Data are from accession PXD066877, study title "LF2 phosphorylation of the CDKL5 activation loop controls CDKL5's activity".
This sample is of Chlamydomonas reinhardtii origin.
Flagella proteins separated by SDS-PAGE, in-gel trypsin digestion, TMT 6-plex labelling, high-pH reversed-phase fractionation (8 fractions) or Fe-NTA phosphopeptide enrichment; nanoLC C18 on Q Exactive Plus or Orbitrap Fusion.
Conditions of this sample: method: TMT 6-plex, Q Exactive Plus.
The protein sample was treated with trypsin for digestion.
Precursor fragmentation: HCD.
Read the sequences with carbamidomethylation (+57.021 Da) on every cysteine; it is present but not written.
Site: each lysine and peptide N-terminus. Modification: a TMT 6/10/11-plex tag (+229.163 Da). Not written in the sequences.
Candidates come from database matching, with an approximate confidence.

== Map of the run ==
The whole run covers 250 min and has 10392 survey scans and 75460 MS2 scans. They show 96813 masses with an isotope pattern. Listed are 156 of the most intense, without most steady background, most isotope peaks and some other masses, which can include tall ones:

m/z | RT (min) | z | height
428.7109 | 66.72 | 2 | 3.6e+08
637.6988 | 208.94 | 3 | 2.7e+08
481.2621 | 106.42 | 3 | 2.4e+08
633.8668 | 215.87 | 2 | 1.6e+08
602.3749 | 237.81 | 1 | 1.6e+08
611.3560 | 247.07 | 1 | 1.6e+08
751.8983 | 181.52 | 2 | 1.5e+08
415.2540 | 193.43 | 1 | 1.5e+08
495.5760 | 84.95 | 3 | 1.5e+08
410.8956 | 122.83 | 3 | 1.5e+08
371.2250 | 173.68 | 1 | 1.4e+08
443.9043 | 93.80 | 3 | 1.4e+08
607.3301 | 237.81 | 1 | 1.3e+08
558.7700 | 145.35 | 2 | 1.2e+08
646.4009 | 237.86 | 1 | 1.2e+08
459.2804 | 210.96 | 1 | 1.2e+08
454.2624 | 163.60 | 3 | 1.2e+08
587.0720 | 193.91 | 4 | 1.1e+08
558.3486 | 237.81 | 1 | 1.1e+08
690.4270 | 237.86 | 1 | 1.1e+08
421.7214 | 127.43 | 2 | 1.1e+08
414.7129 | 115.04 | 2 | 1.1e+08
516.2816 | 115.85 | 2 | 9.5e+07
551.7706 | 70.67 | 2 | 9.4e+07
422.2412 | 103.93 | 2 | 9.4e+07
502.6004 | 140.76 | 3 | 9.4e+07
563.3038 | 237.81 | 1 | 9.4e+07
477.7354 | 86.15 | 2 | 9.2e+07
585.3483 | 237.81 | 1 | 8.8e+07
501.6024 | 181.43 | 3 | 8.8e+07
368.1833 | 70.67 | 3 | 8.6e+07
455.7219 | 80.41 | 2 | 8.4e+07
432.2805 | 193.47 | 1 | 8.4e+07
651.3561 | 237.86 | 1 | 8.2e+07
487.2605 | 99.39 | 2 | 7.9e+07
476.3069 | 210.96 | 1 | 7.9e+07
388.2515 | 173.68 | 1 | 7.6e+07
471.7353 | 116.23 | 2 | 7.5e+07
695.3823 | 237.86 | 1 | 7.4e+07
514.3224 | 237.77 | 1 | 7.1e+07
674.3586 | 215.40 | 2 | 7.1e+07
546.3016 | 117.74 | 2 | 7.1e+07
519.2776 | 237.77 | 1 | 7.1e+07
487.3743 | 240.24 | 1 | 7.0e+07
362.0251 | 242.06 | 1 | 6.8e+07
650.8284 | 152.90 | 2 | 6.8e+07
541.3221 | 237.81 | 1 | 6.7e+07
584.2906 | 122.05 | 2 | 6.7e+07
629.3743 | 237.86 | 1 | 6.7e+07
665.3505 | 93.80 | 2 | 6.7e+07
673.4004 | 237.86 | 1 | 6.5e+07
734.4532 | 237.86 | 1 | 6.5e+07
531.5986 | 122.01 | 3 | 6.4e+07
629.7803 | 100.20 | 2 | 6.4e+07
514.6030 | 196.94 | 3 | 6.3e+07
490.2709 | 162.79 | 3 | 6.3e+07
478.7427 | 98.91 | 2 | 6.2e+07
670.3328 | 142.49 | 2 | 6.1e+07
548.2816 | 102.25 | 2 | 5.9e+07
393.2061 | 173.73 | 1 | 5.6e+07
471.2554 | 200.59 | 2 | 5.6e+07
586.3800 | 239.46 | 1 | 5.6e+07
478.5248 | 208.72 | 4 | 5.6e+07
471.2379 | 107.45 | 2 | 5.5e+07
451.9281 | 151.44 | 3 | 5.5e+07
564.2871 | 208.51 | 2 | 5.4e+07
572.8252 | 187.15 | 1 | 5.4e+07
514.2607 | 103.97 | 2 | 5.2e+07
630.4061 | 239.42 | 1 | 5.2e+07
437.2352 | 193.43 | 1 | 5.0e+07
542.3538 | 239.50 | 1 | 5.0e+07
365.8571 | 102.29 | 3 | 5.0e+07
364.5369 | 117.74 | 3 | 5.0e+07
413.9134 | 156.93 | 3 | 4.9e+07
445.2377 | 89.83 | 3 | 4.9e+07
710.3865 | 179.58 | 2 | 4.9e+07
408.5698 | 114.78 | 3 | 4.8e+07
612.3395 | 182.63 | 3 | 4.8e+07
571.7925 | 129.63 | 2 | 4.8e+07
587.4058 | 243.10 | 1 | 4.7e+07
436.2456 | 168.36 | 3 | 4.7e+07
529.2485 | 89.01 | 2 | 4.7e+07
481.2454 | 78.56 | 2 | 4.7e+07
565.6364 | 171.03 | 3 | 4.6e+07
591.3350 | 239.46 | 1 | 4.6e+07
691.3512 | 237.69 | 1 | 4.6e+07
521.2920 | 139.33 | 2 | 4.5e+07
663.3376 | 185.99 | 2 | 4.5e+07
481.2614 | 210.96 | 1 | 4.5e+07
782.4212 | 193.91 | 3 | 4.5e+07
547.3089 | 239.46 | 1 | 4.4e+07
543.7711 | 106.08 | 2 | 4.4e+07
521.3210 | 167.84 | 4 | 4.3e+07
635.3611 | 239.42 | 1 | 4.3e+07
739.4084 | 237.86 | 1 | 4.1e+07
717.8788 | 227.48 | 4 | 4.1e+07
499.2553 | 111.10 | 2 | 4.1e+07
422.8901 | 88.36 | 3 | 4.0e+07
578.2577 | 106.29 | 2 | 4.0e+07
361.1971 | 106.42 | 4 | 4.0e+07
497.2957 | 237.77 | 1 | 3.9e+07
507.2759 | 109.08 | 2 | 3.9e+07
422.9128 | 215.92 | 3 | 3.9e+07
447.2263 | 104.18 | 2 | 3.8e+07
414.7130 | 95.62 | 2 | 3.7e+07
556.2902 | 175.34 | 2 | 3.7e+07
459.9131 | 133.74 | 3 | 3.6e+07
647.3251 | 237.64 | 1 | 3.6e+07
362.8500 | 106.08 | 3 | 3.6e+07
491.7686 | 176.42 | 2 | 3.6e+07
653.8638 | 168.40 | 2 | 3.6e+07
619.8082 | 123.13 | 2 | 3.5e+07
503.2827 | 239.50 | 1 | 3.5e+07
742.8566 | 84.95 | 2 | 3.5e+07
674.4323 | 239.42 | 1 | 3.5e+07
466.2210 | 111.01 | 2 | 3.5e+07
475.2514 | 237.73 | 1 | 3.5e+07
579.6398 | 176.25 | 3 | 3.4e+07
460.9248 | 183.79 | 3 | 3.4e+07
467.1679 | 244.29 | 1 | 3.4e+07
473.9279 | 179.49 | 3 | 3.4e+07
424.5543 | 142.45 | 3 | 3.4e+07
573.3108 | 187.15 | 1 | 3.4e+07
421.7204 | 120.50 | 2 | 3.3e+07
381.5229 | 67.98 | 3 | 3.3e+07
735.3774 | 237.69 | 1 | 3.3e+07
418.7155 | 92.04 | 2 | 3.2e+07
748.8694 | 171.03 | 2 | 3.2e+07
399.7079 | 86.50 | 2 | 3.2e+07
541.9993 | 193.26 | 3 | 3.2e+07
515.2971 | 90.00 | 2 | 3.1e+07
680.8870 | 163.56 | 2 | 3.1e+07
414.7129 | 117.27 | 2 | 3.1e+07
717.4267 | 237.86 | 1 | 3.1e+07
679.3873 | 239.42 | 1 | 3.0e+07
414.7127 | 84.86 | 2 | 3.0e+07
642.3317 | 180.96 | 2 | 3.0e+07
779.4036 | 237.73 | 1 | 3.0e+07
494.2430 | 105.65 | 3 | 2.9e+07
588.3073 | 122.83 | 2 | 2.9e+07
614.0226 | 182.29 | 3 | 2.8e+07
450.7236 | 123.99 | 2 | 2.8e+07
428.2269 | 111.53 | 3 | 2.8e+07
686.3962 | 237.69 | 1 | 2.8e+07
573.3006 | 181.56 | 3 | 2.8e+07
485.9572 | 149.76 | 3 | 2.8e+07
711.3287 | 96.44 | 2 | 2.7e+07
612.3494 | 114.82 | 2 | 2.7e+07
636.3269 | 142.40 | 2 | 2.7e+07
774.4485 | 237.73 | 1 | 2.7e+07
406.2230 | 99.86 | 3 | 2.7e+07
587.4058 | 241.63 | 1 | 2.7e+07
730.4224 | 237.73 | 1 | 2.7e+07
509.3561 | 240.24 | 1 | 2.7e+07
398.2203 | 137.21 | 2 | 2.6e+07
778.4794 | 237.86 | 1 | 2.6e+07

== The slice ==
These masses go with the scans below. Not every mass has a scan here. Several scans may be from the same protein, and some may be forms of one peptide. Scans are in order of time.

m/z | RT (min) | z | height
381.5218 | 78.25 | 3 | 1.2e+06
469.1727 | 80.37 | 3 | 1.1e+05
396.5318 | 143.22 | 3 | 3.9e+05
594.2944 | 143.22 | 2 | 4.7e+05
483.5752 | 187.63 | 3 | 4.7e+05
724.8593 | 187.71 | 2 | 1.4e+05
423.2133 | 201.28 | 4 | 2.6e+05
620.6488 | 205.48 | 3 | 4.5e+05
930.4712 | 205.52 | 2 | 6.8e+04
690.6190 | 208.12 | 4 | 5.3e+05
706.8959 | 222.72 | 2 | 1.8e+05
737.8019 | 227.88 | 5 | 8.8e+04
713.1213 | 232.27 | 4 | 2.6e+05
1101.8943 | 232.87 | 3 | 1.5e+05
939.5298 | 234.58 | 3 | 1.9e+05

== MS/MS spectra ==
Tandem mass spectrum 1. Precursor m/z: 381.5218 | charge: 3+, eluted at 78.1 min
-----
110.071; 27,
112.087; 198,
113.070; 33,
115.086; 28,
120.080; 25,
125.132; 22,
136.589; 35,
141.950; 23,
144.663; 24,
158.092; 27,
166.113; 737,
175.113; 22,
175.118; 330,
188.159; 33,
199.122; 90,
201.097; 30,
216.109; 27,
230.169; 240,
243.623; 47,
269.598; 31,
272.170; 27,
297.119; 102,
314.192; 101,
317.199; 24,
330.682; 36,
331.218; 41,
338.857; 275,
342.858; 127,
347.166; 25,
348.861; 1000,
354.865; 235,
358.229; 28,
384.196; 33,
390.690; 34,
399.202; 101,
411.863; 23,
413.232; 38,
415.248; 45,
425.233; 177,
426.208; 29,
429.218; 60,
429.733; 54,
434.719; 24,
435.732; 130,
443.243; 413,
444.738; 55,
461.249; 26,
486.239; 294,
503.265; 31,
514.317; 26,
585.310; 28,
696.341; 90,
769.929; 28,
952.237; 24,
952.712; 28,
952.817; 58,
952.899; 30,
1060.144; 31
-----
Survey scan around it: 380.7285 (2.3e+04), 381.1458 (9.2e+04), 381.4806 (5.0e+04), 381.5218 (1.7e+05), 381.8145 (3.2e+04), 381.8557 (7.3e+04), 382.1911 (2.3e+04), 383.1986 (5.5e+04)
Rank 1: none found

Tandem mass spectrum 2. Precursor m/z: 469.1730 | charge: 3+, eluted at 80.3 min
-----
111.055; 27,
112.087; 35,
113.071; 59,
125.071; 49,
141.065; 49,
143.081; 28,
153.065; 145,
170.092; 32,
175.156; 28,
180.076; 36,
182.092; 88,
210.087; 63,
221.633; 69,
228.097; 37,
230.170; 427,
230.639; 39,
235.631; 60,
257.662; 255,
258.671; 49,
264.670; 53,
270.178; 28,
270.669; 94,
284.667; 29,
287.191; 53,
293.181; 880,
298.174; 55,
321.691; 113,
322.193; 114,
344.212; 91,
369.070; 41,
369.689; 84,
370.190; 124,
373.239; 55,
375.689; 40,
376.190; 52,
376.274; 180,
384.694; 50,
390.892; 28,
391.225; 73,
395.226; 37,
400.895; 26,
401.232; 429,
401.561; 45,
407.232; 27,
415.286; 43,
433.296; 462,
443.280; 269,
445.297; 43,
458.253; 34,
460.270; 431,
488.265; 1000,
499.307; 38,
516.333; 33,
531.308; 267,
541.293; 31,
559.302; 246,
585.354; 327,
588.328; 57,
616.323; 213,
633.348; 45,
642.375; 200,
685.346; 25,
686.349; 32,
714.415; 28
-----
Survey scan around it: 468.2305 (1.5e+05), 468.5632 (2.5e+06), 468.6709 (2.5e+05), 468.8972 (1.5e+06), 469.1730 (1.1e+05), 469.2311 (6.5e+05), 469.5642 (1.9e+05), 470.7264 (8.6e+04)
Rank 1: no peptide assigned

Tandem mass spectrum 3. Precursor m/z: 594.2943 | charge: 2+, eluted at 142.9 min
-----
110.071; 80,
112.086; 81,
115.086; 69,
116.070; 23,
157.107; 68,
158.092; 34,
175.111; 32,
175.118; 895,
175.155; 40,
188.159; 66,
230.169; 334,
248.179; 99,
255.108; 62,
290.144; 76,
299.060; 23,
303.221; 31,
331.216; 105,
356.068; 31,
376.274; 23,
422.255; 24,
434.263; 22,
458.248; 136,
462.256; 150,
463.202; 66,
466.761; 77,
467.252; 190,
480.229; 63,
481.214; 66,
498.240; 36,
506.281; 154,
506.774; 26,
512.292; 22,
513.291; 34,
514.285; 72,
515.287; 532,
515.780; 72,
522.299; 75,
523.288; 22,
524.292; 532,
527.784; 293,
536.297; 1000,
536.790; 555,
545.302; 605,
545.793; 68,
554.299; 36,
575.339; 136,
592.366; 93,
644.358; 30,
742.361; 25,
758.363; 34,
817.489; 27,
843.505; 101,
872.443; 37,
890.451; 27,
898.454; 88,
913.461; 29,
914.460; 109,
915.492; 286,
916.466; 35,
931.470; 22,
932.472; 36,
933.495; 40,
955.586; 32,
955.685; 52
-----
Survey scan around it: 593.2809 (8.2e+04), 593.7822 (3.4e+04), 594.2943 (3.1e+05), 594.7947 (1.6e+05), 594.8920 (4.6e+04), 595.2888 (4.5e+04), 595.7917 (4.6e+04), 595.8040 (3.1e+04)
Rank 1: TMLS[+79.9663]RDR
ID confidence: 0.85
From: Uncharacterized protein (CHLRE_10g424250v5, A8ICC1)
Interpreted peaks: 112.086 immonium R-NH3, 157.107 y(1)-H2O, 158.092 y(1)-NH3, 175.118 y(1), 230.169 cleaved tag, 290.144 y(2), 303.221 a(1), 331.216 b(1), 434.263 a(2), 458.248 b(6)-H3PO4++, 462.256 b(2), 545.302 prec-H3PO4++, 575.339 b(3), 644.358 b(4)-H3PO4, 915.492 b(6)-H3PO4

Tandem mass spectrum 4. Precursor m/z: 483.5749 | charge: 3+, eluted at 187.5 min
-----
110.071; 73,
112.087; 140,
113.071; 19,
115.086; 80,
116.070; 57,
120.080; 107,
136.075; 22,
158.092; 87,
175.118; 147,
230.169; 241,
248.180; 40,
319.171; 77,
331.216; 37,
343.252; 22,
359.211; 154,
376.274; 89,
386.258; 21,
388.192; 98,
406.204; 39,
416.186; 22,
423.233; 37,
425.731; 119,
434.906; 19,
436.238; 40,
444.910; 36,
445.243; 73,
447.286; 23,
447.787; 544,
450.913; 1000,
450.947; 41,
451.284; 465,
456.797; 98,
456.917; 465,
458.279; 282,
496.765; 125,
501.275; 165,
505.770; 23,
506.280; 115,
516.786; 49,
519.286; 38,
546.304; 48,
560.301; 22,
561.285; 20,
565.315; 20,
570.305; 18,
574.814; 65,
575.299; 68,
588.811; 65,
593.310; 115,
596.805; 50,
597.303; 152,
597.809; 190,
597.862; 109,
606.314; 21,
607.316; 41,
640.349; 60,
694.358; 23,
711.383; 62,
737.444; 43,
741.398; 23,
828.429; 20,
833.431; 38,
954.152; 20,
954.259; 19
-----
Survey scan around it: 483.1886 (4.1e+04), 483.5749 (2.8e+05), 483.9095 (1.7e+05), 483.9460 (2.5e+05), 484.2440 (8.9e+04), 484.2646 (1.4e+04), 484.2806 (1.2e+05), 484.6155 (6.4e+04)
Rank 1: EFSTRLS[+79.9663]SGR
ID confidence: 0.95
From: Uncharacterized protein (CHLRE_02g145850v5, A8J0X0)
Interpreted peaks: 112.087 immonium R-NH3, 120.080 immonium F, 158.092 y(1)-NH3, 175.118 y(1), 230.169 cleaved tag, 319.171 y(3), 331.216 a(1), 359.211 b(1), 388.192 y(4)-H3PO4, 423.233 y(8)-H3PO4++, 425.731 b(5)++, 450.913 prec-H3PO4+++, 496.765 y(9)-H3PO4++, 501.275 y(5)-H3PO4, 506.280 b(2), 516.786 b(7)-H3PO4++, 560.301 b(8)-H3PO4++, 565.315 a(3), 575.299 b(3)-H2O, 588.811 b(9)-H3PO4++, 593.310 b(3), 694.358 b(4), 833.431 b(5)-NH3

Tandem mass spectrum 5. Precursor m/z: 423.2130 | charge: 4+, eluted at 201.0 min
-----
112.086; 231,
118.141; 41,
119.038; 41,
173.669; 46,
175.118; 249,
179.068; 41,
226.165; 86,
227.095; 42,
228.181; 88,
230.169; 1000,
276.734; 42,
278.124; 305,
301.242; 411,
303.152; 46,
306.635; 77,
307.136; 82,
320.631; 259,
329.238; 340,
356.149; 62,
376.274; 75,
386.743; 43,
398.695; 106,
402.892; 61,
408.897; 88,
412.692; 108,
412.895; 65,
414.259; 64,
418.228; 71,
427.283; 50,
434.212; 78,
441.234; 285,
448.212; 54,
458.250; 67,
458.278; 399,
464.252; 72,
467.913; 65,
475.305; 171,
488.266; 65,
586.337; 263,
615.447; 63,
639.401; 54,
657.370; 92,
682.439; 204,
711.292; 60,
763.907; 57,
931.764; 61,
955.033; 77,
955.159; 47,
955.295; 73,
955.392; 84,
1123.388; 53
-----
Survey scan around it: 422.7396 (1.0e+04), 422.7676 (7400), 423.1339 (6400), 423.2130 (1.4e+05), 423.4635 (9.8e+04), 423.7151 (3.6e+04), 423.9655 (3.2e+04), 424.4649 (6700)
Rank 1: none found

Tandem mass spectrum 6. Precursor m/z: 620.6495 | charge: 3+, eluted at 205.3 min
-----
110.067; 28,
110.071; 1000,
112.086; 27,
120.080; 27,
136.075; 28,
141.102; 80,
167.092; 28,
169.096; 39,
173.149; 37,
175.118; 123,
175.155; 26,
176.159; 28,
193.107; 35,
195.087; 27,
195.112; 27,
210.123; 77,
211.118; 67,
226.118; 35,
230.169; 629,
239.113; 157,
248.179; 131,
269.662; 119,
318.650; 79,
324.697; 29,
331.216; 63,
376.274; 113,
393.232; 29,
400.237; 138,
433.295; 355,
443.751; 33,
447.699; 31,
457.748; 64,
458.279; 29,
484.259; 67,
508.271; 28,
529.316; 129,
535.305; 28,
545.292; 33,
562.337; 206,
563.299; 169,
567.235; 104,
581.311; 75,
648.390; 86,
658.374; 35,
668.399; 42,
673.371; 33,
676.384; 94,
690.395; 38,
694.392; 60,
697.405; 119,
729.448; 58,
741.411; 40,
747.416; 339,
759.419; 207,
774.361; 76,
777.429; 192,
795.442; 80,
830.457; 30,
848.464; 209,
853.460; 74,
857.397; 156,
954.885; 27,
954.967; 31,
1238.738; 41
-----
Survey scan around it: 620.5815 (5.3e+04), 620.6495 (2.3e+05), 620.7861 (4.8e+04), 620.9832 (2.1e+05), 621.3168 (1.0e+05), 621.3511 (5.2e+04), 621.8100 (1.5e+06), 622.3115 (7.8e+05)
Rank 1: TS[+79.9663]YITHTGQEGK
ID confidence: 0.95
From: Uncharacterized protein (CHLRE_10g424250v5, A8ICC1)
Interpreted peaks: 110.071 immonium H, 136.075 immonium Y, 211.118 int. TH-CO, 230.169 cleaved tag, 239.113 int. TH, 331.216 b(1), 376.274 y(1), 400.237 b(2)-H3PO4, 433.295 y(2), 457.748 b(6)-H3PO4++, 484.259 y(7)-H2O++, 508.271 b(7)-H3PO4++, 562.337 y(3), 563.299 b(3)-H3PO4, 673.371 y(4)-NH3, 676.384 b(4)-H3PO4, 690.395 y(4), 747.416 y(5), 774.361 b(4), 777.429 b(5)-H3PO4, 830.457 y(6)-H2O, 848.464 y(6), 857.397 b(5)-H2O

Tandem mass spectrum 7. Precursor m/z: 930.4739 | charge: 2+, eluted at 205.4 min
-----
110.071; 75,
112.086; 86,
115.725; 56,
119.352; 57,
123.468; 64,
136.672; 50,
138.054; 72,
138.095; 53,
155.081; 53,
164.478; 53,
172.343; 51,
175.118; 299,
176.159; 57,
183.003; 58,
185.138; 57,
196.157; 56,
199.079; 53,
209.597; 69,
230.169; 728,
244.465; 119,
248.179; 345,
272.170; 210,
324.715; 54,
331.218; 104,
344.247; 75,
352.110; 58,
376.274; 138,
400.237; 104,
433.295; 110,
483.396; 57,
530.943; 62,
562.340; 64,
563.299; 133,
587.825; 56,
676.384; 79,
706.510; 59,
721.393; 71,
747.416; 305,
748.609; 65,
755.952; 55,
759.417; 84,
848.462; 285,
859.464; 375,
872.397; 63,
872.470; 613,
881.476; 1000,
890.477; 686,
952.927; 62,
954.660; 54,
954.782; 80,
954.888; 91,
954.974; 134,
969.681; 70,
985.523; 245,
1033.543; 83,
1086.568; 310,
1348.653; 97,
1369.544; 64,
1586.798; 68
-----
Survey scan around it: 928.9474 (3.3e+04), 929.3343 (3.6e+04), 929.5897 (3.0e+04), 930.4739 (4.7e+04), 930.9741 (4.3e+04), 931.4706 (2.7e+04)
The same neutral mass as scan 6, at another charge and at about the same time. The peaks in common include that scan's b(1), y(1), y(2), y(3), y(5) and y(6).
Rank 1: TS[+79.9663]YITHTGQEGK
ID confidence: 0.95
From: Uncharacterized protein (CHLRE_10g424250v5, A8ICC1)
Interpreted peaks: 110.071 immonium H, 230.169 cleaved tag, 331.218 b(1), 376.274 y(1), 400.237 b(2)-H3PO4, 433.295 y(2), 562.340 y(3), 563.299 b(3)-H3PO4, 676.384 b(4)-H3PO4, 747.416 y(5), 848.462 y(6), 881.476 prec-H3PO4++, 985.523 y(7), 1086.568 y(8)

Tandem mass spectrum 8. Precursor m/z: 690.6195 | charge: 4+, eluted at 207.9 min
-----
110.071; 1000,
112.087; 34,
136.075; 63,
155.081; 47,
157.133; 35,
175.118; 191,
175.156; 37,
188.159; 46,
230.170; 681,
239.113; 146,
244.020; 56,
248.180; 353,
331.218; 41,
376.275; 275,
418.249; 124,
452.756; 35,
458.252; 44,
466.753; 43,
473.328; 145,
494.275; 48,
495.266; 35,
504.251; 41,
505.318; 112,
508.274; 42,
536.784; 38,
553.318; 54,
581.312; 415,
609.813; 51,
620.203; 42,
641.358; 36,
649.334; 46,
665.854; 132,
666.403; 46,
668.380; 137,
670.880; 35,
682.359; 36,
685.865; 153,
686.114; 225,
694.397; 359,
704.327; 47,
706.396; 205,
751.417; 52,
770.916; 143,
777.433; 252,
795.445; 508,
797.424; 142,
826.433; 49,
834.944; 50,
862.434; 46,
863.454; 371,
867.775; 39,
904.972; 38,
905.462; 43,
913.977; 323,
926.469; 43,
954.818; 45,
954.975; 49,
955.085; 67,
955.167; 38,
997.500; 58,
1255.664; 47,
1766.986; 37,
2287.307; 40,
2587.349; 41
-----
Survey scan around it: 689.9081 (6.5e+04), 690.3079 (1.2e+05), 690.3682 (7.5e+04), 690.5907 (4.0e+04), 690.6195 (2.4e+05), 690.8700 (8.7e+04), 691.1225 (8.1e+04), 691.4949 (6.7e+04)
Rank 1: TSYITHTGQEGKAEEYEK isolated at M+1
ID confidence: 0.99
From: Uncharacterized protein (CHLRE_10g424250v5, A8ICC1)
Interpreted peaks: 110.071 immonium H, 136.075 immonium Y, 230.170 cleaved tag, 239.113 int. TH, 331.218 b(1), 376.275 y(1), 418.249 b(2), 466.753 b(6)++, 505.318 y(2), 508.274 b(7)-H2O++, 536.784 b(8)-H2O++, 553.318 a(3), 581.312 b(3), 609.813 b(9)++, 666.403 a(4), 668.380 y(3), 685.865 prec-H2O++++, 686.114 prec-NH3++++, 694.397 b(4), 706.396 y(8)++, 770.916 y(9)++, 777.433 b(5)-H2O, 795.445 b(5), 797.424 y(4), 826.433 y(10)-NH3++, 834.944 y(10)++, 863.454 y(11)++, 904.972 y(12)-H2O++, 905.462 y(12)-NH3++, 913.977 y(12)++, 926.469 y(5), 997.500 y(6)

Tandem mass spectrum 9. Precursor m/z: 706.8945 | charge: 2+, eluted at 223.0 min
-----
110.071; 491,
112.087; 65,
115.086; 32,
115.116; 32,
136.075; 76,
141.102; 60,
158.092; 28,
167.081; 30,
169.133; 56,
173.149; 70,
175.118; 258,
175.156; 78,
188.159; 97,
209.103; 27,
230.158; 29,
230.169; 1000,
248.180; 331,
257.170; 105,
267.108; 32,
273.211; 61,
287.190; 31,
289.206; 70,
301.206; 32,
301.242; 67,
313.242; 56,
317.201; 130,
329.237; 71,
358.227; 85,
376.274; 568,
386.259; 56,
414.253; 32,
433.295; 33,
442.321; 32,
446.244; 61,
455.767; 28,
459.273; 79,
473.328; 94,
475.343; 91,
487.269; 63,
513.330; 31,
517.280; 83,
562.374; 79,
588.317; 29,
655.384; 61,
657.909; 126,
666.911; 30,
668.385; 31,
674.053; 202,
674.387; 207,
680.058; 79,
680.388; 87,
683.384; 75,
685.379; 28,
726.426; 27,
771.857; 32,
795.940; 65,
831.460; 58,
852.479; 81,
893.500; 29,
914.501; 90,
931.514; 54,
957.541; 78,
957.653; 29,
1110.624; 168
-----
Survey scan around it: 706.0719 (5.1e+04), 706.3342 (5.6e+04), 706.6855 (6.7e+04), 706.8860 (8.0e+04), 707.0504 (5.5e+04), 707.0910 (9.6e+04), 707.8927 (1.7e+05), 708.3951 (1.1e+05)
Rank 1: SPVGPSREAAGR
ID confidence: 0.85
From: Uncharacterized protein (CHLRE_09g402601v5, A0A2K3DCP8)
Interpreted peaks: 112.087 immonium R-NH3, 158.092 y(1)-NH3, 175.118 y(1), 230.169 cleaved tag, 289.206 a(1), 317.201 b(1), 386.259 a(2), 414.253 b(2), 455.767 b(7)++, 893.500 b(7)-NH3

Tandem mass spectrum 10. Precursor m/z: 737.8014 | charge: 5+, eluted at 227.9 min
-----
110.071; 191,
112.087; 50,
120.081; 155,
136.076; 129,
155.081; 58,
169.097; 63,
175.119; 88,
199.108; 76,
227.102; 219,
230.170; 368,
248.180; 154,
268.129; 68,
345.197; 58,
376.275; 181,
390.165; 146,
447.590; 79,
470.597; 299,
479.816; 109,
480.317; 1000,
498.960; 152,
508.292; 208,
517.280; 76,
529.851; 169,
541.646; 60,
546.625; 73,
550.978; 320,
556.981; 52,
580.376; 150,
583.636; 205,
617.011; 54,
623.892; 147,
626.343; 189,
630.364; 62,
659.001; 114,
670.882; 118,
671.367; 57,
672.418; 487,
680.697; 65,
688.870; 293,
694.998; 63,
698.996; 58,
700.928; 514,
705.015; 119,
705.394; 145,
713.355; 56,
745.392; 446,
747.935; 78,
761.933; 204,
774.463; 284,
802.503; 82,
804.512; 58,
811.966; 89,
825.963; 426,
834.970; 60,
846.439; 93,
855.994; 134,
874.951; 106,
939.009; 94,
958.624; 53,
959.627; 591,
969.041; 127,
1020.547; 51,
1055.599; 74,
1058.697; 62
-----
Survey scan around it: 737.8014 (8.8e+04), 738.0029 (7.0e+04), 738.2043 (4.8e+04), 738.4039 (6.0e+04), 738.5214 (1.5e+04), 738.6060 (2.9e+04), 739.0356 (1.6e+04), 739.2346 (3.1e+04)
Rank 1: DTALDTHKS[+79.9663]IQPEYFGPSTVPEKK
ID confidence: 0.99
From: Uncharacterized protein (CHLRE_02g145850v5, A8J0X0)
Interpreted peaks: 110.071 immonium H, 120.081 immonium F, 136.076 immonium Y, 155.081 int. GP, 199.108 int. PE-CO, 227.102 int. PE, 230.170 cleaved tag, 345.197 b(1), 376.275 y(1), 390.165 int. PEY, 447.590 b(8)+++, 480.317 y(4)++, 517.280 b(3), 529.851 y(5)++, 580.376 y(6)++, 583.636 b(11)+++, 623.892 y(7)++, 630.364 b(4), 659.001 b(13)+++, 670.882 b(8)++, 672.418 y(8)++, 700.928 y(9)++, 705.394 b(9)-H3PO4++, 713.355 b(14)+++, 745.392 b(5), 761.933 b(10)-H3PO4++, 774.463 y(10)++, 825.963 b(11)-H3PO4++, 846.439 b(6), 855.994 y(11)++, 874.951 b(11)++, 939.009 b(13)-H3PO4++, 959.627 y(4), 969.041 y(13)++, 1020.547 b(14)-H3PO4++, 1058.697 y(5)

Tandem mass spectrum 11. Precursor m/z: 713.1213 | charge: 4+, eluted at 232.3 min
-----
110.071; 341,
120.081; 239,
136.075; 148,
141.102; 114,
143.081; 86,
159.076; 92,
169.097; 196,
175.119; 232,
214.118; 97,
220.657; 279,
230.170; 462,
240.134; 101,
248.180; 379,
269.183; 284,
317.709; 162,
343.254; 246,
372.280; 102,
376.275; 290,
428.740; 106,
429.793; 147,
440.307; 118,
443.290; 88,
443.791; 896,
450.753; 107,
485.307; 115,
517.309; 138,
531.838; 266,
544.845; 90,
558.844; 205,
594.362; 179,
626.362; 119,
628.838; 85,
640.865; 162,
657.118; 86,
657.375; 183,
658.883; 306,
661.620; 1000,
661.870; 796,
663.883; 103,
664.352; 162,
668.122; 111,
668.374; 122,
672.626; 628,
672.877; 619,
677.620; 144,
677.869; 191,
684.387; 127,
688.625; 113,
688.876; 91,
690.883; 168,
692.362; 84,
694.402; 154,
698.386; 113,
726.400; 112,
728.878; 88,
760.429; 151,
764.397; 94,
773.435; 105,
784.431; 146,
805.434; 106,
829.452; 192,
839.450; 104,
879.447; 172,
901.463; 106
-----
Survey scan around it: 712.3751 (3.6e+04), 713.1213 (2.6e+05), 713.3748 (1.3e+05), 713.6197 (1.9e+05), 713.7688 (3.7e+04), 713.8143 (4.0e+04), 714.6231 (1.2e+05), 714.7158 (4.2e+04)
Rank 1: KALDM[+15.9949]FAEATGLEAS[+79.9663]QLRTSR
ID confidence: 0.40
Could also be: KALDM[+15.9949]FAEATGLEASQLRTS[+79.9663]R - 0.40; KALDM[+15.9949]FAEATGLEASQLRT[+79.9663]SR - 0.20
From: Uncharacterized protein (CHLRE_10g424250v5, A8ICC1)
Interpreted peaks (best match): 120.081 immonium F, 175.119 y(1), 230.170 cleaved tag, 443.791 b(4)++, 450.753 y(8)-H3PO4++, 517.309 b(5)++, 626.362 b(7)++, 688.625 prec-H3PO4++++, 688.876 prec-H3PO4++++ isotope, 690.883 b(8)++, 726.400 b(9)++, 805.434 b(11)++

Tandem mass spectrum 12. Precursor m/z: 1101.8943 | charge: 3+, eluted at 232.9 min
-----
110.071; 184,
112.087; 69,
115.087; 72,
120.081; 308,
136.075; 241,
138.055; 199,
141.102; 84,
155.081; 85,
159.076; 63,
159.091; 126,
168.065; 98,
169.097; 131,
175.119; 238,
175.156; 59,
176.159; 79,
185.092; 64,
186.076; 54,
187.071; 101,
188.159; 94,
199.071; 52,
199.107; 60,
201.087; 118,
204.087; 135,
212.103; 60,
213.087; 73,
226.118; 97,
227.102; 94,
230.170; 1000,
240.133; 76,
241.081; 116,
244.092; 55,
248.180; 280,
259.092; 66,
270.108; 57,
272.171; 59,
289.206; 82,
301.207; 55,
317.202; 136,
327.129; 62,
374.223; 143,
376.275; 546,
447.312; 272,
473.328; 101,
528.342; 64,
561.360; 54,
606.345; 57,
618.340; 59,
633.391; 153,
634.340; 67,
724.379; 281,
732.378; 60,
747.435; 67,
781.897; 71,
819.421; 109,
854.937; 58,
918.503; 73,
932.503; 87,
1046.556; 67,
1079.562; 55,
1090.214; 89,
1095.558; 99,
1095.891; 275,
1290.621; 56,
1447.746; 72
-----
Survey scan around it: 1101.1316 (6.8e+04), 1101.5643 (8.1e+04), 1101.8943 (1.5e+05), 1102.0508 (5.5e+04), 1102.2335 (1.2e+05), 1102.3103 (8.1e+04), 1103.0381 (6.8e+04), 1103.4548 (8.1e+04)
Rank 1: no reliable match

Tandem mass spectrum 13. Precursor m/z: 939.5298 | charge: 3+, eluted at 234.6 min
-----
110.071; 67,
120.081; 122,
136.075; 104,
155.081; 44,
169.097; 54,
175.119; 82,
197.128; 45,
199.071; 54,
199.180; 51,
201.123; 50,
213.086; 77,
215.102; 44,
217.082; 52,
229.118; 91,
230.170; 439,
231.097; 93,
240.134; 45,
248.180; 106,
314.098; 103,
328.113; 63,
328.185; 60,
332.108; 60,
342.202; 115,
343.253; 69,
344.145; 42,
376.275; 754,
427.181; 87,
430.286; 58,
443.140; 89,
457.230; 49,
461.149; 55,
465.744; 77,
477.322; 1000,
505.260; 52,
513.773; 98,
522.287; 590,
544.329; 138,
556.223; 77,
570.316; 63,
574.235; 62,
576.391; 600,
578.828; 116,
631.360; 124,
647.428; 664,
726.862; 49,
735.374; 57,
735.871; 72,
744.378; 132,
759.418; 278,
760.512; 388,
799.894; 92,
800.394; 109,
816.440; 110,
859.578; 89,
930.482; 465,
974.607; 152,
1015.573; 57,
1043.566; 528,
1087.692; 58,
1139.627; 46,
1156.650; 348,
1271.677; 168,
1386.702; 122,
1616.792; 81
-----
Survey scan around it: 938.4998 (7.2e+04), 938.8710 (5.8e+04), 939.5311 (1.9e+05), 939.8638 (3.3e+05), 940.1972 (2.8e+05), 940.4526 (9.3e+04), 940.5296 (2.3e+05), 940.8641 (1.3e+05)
Rank 1: LSNSQGNLLDDTELIDVLAVTK
ID confidence: 0.99
From: AAA+ ATPase domain-containing protein (CHLRE_11g476050v5, A0A2K3D8D3)
Interpreted peaks: 199.071 int. DT-H2O, 201.123 int. VT, 213.086 int. TE-H2O, 215.102 int. DV, 217.082 int. DT, 229.118 int. LD, 230.170 cleaved tag, 231.097 int. TE, 314.098 int. DDT-H2O, 328.185 int. IDV, 332.108 int. DDT, 342.202 int. LLD, 343.253 b(1), 344.145 int. LDD, 376.275 y(1), 430.286 b(2), 457.230 int. LLDD, 461.149 int. DDTE, 477.322 y(2), 544.329 b(3), 576.391 y(3), 631.360 b(4), 647.428 y(4), 759.418 b(5), 760.512 y(5), 816.440 b(6), 859.578 y(6), 930.482 b(7), 974.607 y(7), 1015.573 a(8), 1043.566 b(8), 1087.692 y(8), 1139.627 b(9)-NH3, 1156.650 b(9), 1271.677 b(10), 1386.702 b(11), 1616.792 b(13)

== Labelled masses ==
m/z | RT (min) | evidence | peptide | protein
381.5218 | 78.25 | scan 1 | no label | -
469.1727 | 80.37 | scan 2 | no label | -
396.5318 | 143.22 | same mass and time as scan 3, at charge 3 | TMLS[+79.9663]RDR | Uncharacterized protein (A8ICC1)
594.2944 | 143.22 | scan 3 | TMLS[+79.9663]RDR | Uncharacterized protein (A8ICC1)
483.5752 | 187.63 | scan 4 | EFSTRLS[+79.9663]SGR | Uncharacterized protein (A8J0X0)
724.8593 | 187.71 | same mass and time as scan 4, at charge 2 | EFSTRLS[+79.9663]SGR | Uncharacterized protein (A8J0X0)
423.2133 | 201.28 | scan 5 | no label | -
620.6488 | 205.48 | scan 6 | TS[+79.9663]YITHTGQEGK | Uncharacterized protein (A8ICC1)
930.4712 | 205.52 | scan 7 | TS[+79.9663]YITHTGQEGK | Uncharacterized protein (A8ICC1)
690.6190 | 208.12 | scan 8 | TSYITHTGQEGKAEEYEK isolated at M+1 | Uncharacterized protein (A8ICC1)
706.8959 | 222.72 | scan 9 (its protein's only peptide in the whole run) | SPVGPSREAAGR | Uncharacterized protein (A0A2K3DCP8) (rests on one peptide)
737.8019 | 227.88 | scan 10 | DTALDTHKS[+79.9663]IQPEYFGPSTVPEKK | Uncharacterized protein (A8J0X0)
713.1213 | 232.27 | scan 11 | KALDM[+15.9949]FAEATGLEAS[+79.9663]QLRTSR (site uncertain) | Uncharacterized protein (A8ICC1)
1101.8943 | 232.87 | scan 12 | no label | -
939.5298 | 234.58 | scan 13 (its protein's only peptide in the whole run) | LSNSQGNLLDDTELIDVLAVTK | AAA+ ATPase domain-containing protein (A0A2K3D8D3) (rests on one peptide)

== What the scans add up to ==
- Scans 3, 6, 7, 8 and 11: 4 peptides of Uncharacterized protein (CHLRE_10g424250v5, A8ICC1). These scans cover residues 22-39, 130-150 and 184-190 of its 242 residues.
- Scans 4 and 10: 2 peptides of Uncharacterized protein (CHLRE_02g145850v5, A8J0X0). These scans cover residues 33-66 of its 475 residues.